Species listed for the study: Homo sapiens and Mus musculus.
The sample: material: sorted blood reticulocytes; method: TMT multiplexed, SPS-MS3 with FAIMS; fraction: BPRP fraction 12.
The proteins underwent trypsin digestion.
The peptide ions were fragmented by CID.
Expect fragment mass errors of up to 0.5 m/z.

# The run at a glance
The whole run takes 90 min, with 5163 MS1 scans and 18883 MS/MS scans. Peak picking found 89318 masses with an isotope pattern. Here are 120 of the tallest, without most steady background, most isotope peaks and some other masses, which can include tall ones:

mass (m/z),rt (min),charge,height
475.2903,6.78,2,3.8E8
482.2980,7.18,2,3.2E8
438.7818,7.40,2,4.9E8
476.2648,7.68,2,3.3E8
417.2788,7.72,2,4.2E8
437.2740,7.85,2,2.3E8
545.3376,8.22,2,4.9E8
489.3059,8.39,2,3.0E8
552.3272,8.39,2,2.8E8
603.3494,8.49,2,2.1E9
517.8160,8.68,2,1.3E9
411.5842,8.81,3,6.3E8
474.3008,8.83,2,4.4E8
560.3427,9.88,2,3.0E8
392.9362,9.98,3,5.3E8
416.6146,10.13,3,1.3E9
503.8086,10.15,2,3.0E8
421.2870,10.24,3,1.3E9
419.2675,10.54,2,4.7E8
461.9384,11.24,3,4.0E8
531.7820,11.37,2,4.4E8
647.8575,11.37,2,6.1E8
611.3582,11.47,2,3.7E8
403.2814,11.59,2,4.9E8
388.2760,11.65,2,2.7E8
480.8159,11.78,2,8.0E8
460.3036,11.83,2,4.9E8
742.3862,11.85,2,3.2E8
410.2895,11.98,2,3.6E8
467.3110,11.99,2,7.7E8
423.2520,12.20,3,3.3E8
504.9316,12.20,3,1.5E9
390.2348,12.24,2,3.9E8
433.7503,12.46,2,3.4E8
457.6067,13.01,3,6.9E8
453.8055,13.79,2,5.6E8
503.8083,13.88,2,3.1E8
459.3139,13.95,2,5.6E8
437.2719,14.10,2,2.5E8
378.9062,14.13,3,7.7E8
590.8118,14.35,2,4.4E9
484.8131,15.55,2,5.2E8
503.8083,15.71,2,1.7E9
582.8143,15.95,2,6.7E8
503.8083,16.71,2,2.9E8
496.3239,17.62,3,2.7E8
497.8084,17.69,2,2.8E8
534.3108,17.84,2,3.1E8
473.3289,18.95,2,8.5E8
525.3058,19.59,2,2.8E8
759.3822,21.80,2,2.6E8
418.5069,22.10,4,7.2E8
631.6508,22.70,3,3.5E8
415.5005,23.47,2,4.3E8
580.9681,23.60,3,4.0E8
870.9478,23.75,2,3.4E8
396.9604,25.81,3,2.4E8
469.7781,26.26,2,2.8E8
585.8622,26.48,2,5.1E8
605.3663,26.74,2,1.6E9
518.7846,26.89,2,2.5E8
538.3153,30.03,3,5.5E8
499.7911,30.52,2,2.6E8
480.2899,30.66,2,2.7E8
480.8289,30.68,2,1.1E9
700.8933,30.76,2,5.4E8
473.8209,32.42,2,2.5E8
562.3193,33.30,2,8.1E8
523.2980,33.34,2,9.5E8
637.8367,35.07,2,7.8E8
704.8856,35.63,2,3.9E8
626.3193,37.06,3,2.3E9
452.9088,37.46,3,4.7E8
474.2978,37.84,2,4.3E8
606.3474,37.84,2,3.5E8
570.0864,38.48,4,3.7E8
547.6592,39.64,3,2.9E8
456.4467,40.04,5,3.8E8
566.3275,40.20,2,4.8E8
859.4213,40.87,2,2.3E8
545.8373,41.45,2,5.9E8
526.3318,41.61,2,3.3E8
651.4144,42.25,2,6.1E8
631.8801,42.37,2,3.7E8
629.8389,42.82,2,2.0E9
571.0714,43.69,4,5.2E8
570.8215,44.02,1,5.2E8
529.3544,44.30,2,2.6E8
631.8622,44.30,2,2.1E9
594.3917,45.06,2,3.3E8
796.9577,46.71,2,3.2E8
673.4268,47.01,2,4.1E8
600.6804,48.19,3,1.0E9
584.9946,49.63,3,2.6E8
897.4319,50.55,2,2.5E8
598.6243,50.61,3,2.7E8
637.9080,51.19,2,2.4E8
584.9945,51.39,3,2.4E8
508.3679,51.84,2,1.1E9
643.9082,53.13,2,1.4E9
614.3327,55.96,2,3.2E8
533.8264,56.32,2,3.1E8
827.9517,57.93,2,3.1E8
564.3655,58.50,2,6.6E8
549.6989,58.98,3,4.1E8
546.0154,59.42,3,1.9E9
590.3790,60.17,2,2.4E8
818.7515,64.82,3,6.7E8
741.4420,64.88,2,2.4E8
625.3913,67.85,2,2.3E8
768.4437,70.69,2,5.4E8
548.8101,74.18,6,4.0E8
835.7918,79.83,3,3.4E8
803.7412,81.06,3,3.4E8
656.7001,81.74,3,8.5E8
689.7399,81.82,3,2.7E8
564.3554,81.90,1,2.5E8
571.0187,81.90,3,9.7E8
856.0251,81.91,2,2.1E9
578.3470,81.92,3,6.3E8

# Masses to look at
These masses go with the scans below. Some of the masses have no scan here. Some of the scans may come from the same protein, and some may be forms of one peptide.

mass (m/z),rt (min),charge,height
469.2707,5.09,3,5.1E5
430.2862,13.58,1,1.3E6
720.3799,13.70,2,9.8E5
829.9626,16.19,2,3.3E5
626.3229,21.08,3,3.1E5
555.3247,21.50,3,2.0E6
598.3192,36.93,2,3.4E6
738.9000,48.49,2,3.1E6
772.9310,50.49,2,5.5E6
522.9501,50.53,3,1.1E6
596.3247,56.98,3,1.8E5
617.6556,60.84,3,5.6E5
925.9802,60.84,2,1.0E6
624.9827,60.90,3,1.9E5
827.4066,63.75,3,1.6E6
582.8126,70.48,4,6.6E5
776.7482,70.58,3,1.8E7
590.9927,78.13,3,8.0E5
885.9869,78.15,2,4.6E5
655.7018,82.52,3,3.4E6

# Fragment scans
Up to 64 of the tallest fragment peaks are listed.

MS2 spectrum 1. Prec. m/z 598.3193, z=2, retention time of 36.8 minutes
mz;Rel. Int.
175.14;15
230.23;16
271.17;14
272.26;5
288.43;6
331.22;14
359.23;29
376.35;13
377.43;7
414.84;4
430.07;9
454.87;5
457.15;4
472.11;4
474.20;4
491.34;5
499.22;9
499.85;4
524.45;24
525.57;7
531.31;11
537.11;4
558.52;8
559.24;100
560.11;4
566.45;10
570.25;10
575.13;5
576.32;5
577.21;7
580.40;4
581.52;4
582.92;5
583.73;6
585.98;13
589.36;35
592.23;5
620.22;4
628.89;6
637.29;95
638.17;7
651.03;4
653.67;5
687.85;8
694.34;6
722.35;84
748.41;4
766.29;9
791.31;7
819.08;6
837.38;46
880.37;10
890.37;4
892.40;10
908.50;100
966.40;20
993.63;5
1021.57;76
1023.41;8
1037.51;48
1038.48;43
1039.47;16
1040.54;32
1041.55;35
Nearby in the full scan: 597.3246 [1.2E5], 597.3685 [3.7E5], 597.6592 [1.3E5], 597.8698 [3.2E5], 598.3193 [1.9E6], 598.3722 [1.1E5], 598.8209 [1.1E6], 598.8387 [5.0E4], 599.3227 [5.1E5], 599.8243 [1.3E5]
Sequence: [+229.1629]-EAEYWLR
Certainty: fairly confident, 90%
Alternatives: [+229.1629]-EAEYWIR - doubtful, 10%
The sequence fits with Ile and with Leu.
From: Phosphatidylinositol 4-kinase type 2-beta (Pi4k2b, Q8CBQ5) (or a close relative)
Marked peaks for the leading candidate:
- b3, 559.24
- b5, 908.50
- y4, 637.29
- b4, 722.35
- b6, 1021.57
- y6, 837.38
- p-H2O^2+, 589.36
- b1, 359.23
- y1, 175.14
- y2-NH3, 271.17
- a1, 331.22
- a3, 531.31
- y5, 766.29
- y4 isotope, 638.17
- a4, 694.34
- b3 isotope, 560.11
- y3, 474.20
- y5-H2O, 748.41
- b5-H2O, 890.37

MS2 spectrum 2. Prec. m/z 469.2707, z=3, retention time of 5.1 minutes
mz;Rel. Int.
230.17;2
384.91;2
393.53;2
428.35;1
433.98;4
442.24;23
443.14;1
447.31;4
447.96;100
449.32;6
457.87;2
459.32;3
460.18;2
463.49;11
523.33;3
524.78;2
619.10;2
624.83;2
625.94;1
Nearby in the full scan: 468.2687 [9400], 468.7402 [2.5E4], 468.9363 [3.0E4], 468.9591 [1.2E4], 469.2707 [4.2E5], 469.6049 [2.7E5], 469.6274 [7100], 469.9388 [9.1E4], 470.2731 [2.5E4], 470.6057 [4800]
Sequence: not identified

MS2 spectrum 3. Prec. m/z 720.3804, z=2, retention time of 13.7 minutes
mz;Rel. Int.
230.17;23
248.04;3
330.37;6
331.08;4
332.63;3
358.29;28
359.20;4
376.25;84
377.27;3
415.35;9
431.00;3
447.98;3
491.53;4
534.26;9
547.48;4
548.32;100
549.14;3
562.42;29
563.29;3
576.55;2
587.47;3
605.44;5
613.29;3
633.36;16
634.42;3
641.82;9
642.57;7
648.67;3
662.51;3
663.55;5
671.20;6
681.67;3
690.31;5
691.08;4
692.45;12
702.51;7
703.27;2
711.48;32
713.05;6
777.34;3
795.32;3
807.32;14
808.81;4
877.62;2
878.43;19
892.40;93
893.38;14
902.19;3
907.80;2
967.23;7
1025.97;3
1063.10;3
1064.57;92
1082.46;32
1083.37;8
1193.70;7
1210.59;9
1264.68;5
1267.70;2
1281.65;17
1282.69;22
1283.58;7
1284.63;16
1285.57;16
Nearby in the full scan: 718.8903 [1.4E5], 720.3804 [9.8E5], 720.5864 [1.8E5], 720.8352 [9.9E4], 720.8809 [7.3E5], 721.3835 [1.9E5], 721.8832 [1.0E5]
Sequence: [+229.1629]-QGFASGDGDK[+229.1629]
Certainty: confident, 99%
From: Aspartate aminotransferase, mitochondrial (Got2, P05202)
Marked peaks:
- y3, 548.32
- b7, 892.40
- b9, 1064.57
- y1, 376.25
- y9, 1082.46
- p-H2O^2+, 711.48
- b3, 562.42
- b1, 358.29
- y7, 878.43
- b4, 633.36
- b7 isotope, 893.38
- y6, 807.32
- a5, 692.45
- b2, 415.35
- a3, 534.26
- y9 isotope, 1083.37
- a1, 330.37
- a4, 605.44
- y3 isotope, 549.14
- b6, 777.34
- b3 isotope, 563.29
- b4 isotope, 634.42
- y1 isotope, 377.27

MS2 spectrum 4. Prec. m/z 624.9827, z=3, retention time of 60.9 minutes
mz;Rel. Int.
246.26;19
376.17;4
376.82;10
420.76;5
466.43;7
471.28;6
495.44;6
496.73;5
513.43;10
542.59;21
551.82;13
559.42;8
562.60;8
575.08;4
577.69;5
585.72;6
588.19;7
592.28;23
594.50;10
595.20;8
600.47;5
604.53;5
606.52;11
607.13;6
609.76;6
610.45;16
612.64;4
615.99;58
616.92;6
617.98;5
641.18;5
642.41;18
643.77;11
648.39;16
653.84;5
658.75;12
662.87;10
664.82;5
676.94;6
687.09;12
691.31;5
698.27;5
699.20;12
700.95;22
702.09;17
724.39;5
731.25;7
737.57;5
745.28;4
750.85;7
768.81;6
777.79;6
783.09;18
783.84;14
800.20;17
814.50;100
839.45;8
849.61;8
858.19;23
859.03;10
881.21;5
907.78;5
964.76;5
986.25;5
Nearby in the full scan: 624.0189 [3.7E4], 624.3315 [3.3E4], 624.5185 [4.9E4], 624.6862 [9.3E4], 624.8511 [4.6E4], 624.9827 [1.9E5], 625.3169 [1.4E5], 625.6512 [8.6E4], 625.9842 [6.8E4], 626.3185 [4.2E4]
Sequence: [+229.1629]-AVLEEC[+57.0215]TSFIPEAR and a sodium ion in place of a proton (+21.982 Da), position not fixed by the fragments
Certainty: fairly confident, 90%
From: UMP-CMP kinase 2, mitochondrial (Cmpk2, Q3U5Q7)
Marked peaks:
- b12^2+, 814.50
- y10^2+, 615.99
- y2, 246.26
- b4, 642.41
- y9^2+, 551.82
- b3, 513.43
- b3-H2O, 495.44

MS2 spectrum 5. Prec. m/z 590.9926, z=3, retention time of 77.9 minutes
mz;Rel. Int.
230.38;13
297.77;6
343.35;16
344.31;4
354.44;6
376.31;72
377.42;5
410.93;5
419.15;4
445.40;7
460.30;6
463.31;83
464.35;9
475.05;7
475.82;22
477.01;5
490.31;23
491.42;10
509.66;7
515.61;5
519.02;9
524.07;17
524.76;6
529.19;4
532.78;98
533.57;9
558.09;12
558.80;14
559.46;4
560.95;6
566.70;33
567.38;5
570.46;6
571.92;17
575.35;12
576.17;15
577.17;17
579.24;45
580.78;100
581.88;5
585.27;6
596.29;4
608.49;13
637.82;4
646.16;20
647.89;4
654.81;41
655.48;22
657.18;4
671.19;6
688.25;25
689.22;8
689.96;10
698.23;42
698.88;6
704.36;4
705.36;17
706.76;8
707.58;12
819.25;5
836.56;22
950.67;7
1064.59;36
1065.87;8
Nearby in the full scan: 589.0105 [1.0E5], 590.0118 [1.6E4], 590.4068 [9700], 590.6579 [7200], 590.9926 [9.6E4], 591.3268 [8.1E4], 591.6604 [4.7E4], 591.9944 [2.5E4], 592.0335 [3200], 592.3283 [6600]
Sequence: [+229.1629]-IFSQMNNIMSK[+229.1629]
Certainty: confident, 99%
From: Dual E2 ubiquitin-conjugating enzyme/E3 ubiquitin-protein ligase BIRC6 (Birc6, O88738)
Marked peaks:
- b7^2+, 532.78
- y2, 463.31
- y1, 376.31
- b10^2+, 698.23
- b9^2+, 654.81
- b7, 1064.59
- b2, 490.31
- b6^2+, 475.82
- b5, 836.56
- b7-H2O^2+, 524.07
- b4, 705.36
- b1, 343.35
- y4, 707.58
- b2 isotope, 491.42
- y2 isotope, 464.35
- y2-H2O, 445.40
- b6, 950.67
- y3^2+, 297.77
- y4^2+, 354.44
- y1 isotope, 377.42
- b3-H2O, 559.46

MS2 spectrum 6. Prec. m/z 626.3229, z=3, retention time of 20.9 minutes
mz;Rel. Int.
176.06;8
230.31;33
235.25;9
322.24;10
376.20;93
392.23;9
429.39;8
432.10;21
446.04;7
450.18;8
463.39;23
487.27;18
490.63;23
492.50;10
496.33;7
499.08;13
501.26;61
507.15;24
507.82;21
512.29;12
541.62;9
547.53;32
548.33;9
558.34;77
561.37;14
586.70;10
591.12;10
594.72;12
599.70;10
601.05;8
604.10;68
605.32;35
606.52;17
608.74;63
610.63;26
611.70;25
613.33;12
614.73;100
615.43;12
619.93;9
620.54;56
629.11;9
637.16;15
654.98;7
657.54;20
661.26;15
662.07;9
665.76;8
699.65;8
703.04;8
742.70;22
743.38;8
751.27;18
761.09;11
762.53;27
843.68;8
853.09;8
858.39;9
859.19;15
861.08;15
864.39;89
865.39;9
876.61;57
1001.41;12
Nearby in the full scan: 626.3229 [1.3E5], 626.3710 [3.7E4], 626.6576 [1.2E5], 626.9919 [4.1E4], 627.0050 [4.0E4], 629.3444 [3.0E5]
Sequence: [+229.1629]-SDGDFLHNTNGNK[+229.1629]
Certainty: confident, 99%
From: Ceramide transfer protein (Cert1, Q9EQG9)
Marked peaks:
- y1, 376.20
- b6, 864.39
- b8^2+, 558.34
- b4, 604.10
- b9^2+, 608.74
- b7^2+, 501.26
- y6, 876.61
- p-H2O^3+, 620.54
- y3, 547.53
- y5, 762.53
- y7^2+, 507.15
- b2, 432.10
- b5 or b12^2+, 751.27
- y4, 661.26
- b7, 1001.41
- b6 isotope, 865.39
- b10^2+, 665.76

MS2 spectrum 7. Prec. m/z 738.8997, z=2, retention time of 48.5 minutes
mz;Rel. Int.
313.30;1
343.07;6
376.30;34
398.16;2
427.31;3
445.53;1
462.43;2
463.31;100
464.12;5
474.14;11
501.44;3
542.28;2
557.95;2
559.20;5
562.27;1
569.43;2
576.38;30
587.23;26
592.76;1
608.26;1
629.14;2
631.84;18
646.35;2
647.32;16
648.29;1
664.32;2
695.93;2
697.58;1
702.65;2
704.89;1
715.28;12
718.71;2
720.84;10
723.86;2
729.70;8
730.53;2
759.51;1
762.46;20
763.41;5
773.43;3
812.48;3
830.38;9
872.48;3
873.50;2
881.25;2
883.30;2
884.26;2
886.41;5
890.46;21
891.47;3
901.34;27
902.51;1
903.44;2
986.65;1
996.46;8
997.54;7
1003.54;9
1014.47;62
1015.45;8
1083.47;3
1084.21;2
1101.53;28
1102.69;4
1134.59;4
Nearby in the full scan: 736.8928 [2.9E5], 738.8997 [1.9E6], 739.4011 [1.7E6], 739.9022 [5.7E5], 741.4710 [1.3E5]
Sequence: DVQMLQDAISK[+229.1629]
Certainty: confident, 99%
From: Hsp90 co-chaperone Cdc37 (Cdc37, Q61081)
Marked peaks:
- y2, 463.31
- b9, 1014.47
- y1, 376.30
- y3, 576.38
- b10, 1101.53
- b8, 901.34
- b5, 587.23
- y6, 890.46
- y5, 762.46
- y9^2+, 631.84
- y4, 647.32
- b6, 715.28
- b4, 474.14
- y7, 1003.54
- b7, 830.38
- b9 isotope, 1015.45
- b9-H2O, 996.46
- b3, 343.07
- y5 isotope, 763.41
- y2 isotope, 464.12
- b10 isotope, 1102.69
- y8, 1134.59
- y6 isotope, 891.47
- b10-H2O, 1083.47
- y6-H2O, 872.48
- b8-NH3, 884.26
- y4 isotope, 648.29
- b8 isotope, 902.51

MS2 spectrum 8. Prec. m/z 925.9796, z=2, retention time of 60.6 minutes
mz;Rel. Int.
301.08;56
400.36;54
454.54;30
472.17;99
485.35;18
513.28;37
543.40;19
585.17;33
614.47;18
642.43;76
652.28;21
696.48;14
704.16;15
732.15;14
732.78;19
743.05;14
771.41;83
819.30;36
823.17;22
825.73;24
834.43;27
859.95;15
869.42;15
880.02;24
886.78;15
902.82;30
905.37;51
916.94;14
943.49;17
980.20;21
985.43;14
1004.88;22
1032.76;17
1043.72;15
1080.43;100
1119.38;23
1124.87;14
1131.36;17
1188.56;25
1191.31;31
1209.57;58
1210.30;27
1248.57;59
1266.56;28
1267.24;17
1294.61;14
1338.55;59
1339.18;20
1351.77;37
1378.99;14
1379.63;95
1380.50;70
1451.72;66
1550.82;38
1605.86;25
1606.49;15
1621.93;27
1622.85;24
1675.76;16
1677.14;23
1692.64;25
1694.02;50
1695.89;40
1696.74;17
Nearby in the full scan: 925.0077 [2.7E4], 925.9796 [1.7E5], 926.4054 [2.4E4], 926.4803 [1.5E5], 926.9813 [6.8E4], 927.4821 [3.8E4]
Sequence: [+229.1629]-AVLEEC[+57.0215]TSFIPEAR
Certainty: confident, 99%
From: UMP-CMP kinase 2, mitochondrial (Cmpk2, Q3U5Q7)
Marked peaks:
- y9, 1080.43
- y4, 472.17
- b10, 1379.63
- b5, 771.41
- b4, 642.43
- b10 isotope, 1380.50
- y12, 1451.72
- y11, 1338.55
- b9-H2O, 1248.57
- y10, 1209.57
- b1, 301.08
- b2, 400.36
- y13, 1550.82
- b3, 513.28
- y7, 819.30
- y5, 585.17
- b9, 1266.56
- b12, 1605.86
- b8, 1119.38
- a4, 614.47
- a3, 485.35
- p-H2O^2+, 916.94
- y6, 732.15

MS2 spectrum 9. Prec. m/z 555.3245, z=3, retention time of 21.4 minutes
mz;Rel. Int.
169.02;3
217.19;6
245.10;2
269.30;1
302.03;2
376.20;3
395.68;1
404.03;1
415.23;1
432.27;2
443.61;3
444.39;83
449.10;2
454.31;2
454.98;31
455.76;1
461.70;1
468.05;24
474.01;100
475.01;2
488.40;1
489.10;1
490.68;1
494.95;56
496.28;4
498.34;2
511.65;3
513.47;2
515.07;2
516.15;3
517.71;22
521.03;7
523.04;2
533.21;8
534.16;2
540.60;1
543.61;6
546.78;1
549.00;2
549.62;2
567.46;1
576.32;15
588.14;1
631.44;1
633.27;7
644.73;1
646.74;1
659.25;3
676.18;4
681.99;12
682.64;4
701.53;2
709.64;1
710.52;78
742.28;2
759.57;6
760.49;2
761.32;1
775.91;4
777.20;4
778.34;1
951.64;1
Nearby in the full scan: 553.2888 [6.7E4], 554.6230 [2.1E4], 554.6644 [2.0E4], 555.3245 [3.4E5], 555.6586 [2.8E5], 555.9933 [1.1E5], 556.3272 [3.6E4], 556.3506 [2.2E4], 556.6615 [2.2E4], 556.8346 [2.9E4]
Sequence: IMGPNYTPGK[+229.1629]K[+229.1629]
Certainty: confident, 99%
From: Elongation factor 2 (Eef2, P58252)
Marked peaks:
- y9^3+, 474.01
- y4^2+, 444.39
- y9^2+, 710.52
- y5^2+, 494.95
- y8^3+, 454.98
- y9-H2O^3+, 468.05
- y10^3+, 517.71
- y6^2+, 576.32
- y8^2+, 681.99
- a2, 217.19
- y10^2+, 775.91
- b7, 777.20
- b6, 676.18
- b6-NH3, 659.25
- y1, 376.20
- b3, 302.03
- b2, 245.10
- b7 isotope, 778.34

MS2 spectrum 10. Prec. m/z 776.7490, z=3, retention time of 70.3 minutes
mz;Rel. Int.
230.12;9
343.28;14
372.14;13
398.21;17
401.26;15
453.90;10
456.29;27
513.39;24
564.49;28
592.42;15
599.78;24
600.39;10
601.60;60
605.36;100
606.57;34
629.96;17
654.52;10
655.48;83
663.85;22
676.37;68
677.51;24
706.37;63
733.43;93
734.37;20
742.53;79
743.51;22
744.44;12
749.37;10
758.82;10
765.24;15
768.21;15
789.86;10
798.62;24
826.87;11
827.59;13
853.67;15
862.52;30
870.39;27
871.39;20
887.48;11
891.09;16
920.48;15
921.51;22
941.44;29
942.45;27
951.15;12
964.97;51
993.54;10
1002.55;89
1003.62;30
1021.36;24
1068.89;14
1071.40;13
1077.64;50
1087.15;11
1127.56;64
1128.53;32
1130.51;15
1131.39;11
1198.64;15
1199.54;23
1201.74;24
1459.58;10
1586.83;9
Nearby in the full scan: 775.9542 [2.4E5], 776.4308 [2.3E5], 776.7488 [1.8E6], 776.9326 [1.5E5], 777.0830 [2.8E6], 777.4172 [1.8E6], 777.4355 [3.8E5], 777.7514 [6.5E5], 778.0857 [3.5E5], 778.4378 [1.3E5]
Sequence: [+229.1629]-LLGYGPGDQAGEAQHGFLLR
Certainty: confident, 99%
From: UMP-CMP kinase 2, mitochondrial (Cmpk2, Q3U5Q7)
Marked peaks:
- y5, 605.36
- b5, 733.43
- b8, 1002.55
- y6, 742.53
- b4, 676.37
- y10, 1127.56
- b10^2+, 601.60
- b17^2+, 964.97
- b19^2+, 1077.64
- y10 isotope, 1128.53
- b8 isotope, 1003.62
- b15^2+, 862.52
- y8, 941.44
- y10^2+, 564.49
- b2, 456.29
- y7, 870.39
- b10, 1201.74
- b4 isotope, 677.51
- b3, 513.39
- y11^2+, 599.78
- b18^2+, 1021.36
- y15^2+, 798.62
- y12^2+, 663.85
- y6 isotope, 743.51
- b5 isotope, 734.37
- b11^2+, 629.96
- b16^2+, 891.09
- y3, 401.26
- y11, 1198.64
- b9, 1130.51
- b10-H2O^2+, 592.42
- b1, 343.28
- b7, 887.48
- b9 isotope, 1131.39
- y16^2+, 826.87
- y19^2+, 993.54
- b14, 1586.83

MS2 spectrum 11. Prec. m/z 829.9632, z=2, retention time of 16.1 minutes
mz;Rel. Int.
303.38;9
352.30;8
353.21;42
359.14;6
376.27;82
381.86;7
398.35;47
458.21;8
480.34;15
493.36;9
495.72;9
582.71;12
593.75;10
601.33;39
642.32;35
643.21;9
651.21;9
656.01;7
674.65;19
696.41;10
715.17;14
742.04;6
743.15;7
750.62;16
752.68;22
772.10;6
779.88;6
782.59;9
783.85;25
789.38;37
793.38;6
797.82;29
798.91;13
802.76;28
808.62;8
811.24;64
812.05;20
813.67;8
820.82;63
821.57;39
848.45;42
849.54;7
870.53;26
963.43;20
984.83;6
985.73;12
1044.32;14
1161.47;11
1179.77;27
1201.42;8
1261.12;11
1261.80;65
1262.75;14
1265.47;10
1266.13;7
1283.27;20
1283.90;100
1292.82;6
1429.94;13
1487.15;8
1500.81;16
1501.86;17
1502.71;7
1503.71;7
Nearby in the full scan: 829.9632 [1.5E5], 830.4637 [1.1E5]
Sequence: none found

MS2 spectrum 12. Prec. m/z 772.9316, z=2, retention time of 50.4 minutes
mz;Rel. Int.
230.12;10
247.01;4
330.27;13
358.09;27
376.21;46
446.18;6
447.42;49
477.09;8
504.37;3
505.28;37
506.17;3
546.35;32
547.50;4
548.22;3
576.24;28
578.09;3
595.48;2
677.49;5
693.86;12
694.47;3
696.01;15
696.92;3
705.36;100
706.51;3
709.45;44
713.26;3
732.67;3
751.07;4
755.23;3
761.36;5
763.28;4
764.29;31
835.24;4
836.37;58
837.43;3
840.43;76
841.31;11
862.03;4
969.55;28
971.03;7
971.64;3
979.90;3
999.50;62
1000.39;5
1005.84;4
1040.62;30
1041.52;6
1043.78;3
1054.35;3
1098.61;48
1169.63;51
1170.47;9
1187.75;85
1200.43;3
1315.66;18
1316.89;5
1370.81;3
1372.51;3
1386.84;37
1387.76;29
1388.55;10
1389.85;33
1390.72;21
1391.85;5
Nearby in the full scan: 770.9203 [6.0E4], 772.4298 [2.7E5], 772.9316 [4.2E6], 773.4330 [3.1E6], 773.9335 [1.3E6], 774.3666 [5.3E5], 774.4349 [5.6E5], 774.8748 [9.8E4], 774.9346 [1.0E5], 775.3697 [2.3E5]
Sequence: [+229.1629]-QFAEMYVAK[+229.1629]
Certainty: confident, 99%
From: Elongation factor 2 (Eef2, P58252)
Marked peaks:
- b4, 705.36
- y8, 1187.75
- y5, 840.43
- b6, 999.50
- b5, 836.37
- b8, 1169.63
- y2, 447.42
- b7, 1098.61
- y1, 376.21
- y4, 709.45
- b2, 505.28
- y3, 546.35
- p-H2O^2+, 764.29
- y7, 1040.62
- y6, 969.55
- b3, 576.24
- b1, 358.09
- a1, 330.27
- y5 isotope, 841.31
- b8 isotope, 1170.47
- y7 isotope, 1041.52
- b6 isotope, 1000.39
- y3 isotope, 547.50
- b4 isotope, 706.51
- b5 isotope, 837.43
- b2 isotope, 506.17
- a3, 548.22

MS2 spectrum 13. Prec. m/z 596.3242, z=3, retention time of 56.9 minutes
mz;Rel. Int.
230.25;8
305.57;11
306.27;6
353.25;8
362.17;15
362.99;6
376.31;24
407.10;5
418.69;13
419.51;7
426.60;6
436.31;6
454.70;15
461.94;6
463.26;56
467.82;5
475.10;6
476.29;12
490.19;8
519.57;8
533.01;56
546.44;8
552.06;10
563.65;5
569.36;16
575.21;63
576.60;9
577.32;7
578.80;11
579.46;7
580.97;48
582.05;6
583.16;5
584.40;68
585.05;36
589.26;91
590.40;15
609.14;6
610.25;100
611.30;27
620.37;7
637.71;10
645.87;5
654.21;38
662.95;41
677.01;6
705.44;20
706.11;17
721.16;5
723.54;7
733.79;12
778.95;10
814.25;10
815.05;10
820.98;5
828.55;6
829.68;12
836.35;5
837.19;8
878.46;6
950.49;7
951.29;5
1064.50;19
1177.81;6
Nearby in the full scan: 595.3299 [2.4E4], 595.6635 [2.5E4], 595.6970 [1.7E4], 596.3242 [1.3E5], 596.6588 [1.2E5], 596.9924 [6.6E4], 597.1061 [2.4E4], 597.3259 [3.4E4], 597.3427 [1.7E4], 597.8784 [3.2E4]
Relative to scan 5, the neutral mass is about 15.99 Da heavier. Recurring here: scan 5's b2, b4, b5, b6, b7, b7^2+, y1 and y2. Moved by the same mass, divided by the ion's charge: that scan's b9^2+ to 662.95, y3^2+ to 305.57, y4 to 723.54, y4^2+ to 362.17.
Sequence: [+229.1629]-IFSQMNNIM[+15.9949]SK[+229.1629]
Certainty: confident, 99%
From: Dual E2 ubiquitin-conjugating enzyme/E3 ubiquitin-protein ligase BIRC6 (Birc6, O88738)
Marked peaks:
- y3, 610.25
- b8^2+, 589.26
- y2, 463.26
- b7^2+, 533.01
- b9^2+, 662.95
- y3 isotope, 611.30
- y1, 376.31
- b4, 705.44
- b7, 1064.50
- y4^2+, 362.17
- b5^2+, 418.69
- y3^2+, 305.57
- b4^2+ or y4-H2O^2+, 353.25
- y5, 837.19
- b2, 490.19
- b6, 950.49
- b3, 577.32
- y4, 723.54
- b5, 836.35
- b6 isotope, 951.29

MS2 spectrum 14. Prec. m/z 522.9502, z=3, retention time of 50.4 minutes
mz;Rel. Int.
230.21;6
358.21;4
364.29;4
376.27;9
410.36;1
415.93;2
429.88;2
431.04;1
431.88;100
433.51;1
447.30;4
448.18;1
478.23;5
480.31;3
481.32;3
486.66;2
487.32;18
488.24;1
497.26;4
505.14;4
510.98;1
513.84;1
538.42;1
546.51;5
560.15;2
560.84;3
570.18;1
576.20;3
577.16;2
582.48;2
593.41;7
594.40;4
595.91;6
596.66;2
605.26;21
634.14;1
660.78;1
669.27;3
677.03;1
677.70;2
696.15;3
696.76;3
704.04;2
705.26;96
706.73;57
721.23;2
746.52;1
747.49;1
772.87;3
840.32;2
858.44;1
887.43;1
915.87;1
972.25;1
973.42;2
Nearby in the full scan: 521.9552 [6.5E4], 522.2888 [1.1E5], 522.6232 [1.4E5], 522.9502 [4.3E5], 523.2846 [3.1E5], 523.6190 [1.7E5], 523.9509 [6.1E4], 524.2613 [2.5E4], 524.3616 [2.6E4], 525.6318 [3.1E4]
Sequence: unassigned

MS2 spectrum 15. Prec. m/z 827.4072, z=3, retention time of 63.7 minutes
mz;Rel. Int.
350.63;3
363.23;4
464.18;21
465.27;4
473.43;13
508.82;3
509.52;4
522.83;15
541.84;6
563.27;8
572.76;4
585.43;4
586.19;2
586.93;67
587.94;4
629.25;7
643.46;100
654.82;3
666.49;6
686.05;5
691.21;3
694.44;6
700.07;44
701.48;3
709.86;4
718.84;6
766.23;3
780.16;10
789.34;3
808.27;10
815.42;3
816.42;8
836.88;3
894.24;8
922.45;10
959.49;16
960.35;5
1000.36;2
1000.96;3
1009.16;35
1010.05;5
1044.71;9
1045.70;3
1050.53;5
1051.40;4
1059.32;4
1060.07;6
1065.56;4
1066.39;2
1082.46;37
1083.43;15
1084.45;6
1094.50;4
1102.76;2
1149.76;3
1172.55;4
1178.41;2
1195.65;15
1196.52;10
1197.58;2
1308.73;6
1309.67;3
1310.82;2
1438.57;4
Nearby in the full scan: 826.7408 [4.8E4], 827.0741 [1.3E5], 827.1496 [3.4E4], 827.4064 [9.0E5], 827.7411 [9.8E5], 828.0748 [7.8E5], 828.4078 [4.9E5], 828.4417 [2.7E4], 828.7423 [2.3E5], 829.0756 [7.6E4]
Sequence: [+229.1629]-AFHDMGGVQLIC[+57.0215]NNMVTSTR
Certainty: confident, 99%
From: Dual E2 ubiquitin-conjugating enzyme/E3 ubiquitin-protein ligase BIRC6 (Birc6, O88738)
Marked peaks:
- b10^2+, 643.46
- b9^2+, 586.93
- b11^2+, 700.07
- y9, 1082.46
- b16^2+, 1009.16
- y4, 464.18
- b15^2+, 959.49
- y10, 1195.65
- y9 isotope, 1083.43
- b8^2+, 522.83
- b7^2+, 473.43
- b12^2+, 780.16
- y8, 922.45
- y7, 808.27
- y10 isotope, 1196.52
- b8, 1044.71
- y5, 563.27
- y11, 1308.73
- y9^2+, 541.84
- y12^2+, 718.84
- y6, 694.44
- y4 isotope, 465.27
- y3, 363.23
- b3, 585.43
- b9, 1172.55
- b8 isotope, 1045.70
- y11 isotope, 1309.67
- b13^2+, 836.88
- y11^2+, 654.82

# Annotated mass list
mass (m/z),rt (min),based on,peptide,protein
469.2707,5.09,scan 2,no label,-
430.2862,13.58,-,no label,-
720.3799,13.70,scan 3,[+229.1629]-QGFASGDGDK[+229.1629],Got2
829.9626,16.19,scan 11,no label,-
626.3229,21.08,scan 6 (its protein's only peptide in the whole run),[+229.1629]-SDGDFLHNTNGNK[+229.1629],Cert1 (rests on one peptide)
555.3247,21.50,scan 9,IMGPNYTPGK[+229.1629]K[+229.1629],Eef2
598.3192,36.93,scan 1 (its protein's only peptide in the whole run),[+229.1629]-EAEYWLR,Pi4k2b (or a close relative) (rests on one peptide)
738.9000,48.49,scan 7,DVQMLQDAISK[+229.1629],Cdc37
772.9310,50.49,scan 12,[+229.1629]-QFAEMYVAK[+229.1629],Eef2
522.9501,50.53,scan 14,no label,-
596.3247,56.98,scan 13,[+229.1629]-IFSQMNNIM[+15.9949]SK[+229.1629],Birc6
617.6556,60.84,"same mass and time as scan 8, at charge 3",[+229.1629]-AVLEEC[+57.0215]TSFIPEAR,Cmpk2
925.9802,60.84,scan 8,[+229.1629]-AVLEEC[+57.0215]TSFIPEAR,Cmpk2
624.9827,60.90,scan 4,"[+229.1629]-AVLEEC[+57.0215]TSFIPEAR and a sodium ion in place of a proton (+21.982 Da), position not fixed by the fragments",Cmpk2
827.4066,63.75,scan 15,[+229.1629]-AFHDMGGVQLIC[+57.0215]NNMVTSTR,Birc6
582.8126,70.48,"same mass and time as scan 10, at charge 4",[+229.1629]-LLGYGPGDQAGEAQHGFLLR,Cmpk2
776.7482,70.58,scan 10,[+229.1629]-LLGYGPGDQAGEAQHGFLLR,Cmpk2
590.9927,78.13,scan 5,[+229.1629]-IFSQMNNIMSK[+229.1629],Birc6
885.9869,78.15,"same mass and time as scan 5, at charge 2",[+229.1629]-IFSQMNNIMSK[+229.1629],Birc6
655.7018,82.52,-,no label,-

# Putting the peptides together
- Scans 4, 8 and 10: 2 peptides of UMP-CMP kinase 2, mitochondrial (Cmpk2, Q3U5Q7). These scans cover residues 115-134 and 221-234 of its 447 residues.
- Scans 5, 13 and 15: 2 peptides of Dual E2 ubiquitin-conjugating enzyme/E3 ubiquitin-protein ligase BIRC6 (Birc6, O88738). These scans cover residues 648-658 and 3120-3139 of its 4882 residues.
- Scans 9 and 12: 2 peptides of Elongation factor 2 (Eef2, P58252). These scans cover residues 227-235 and 429-439 of its 858 residues.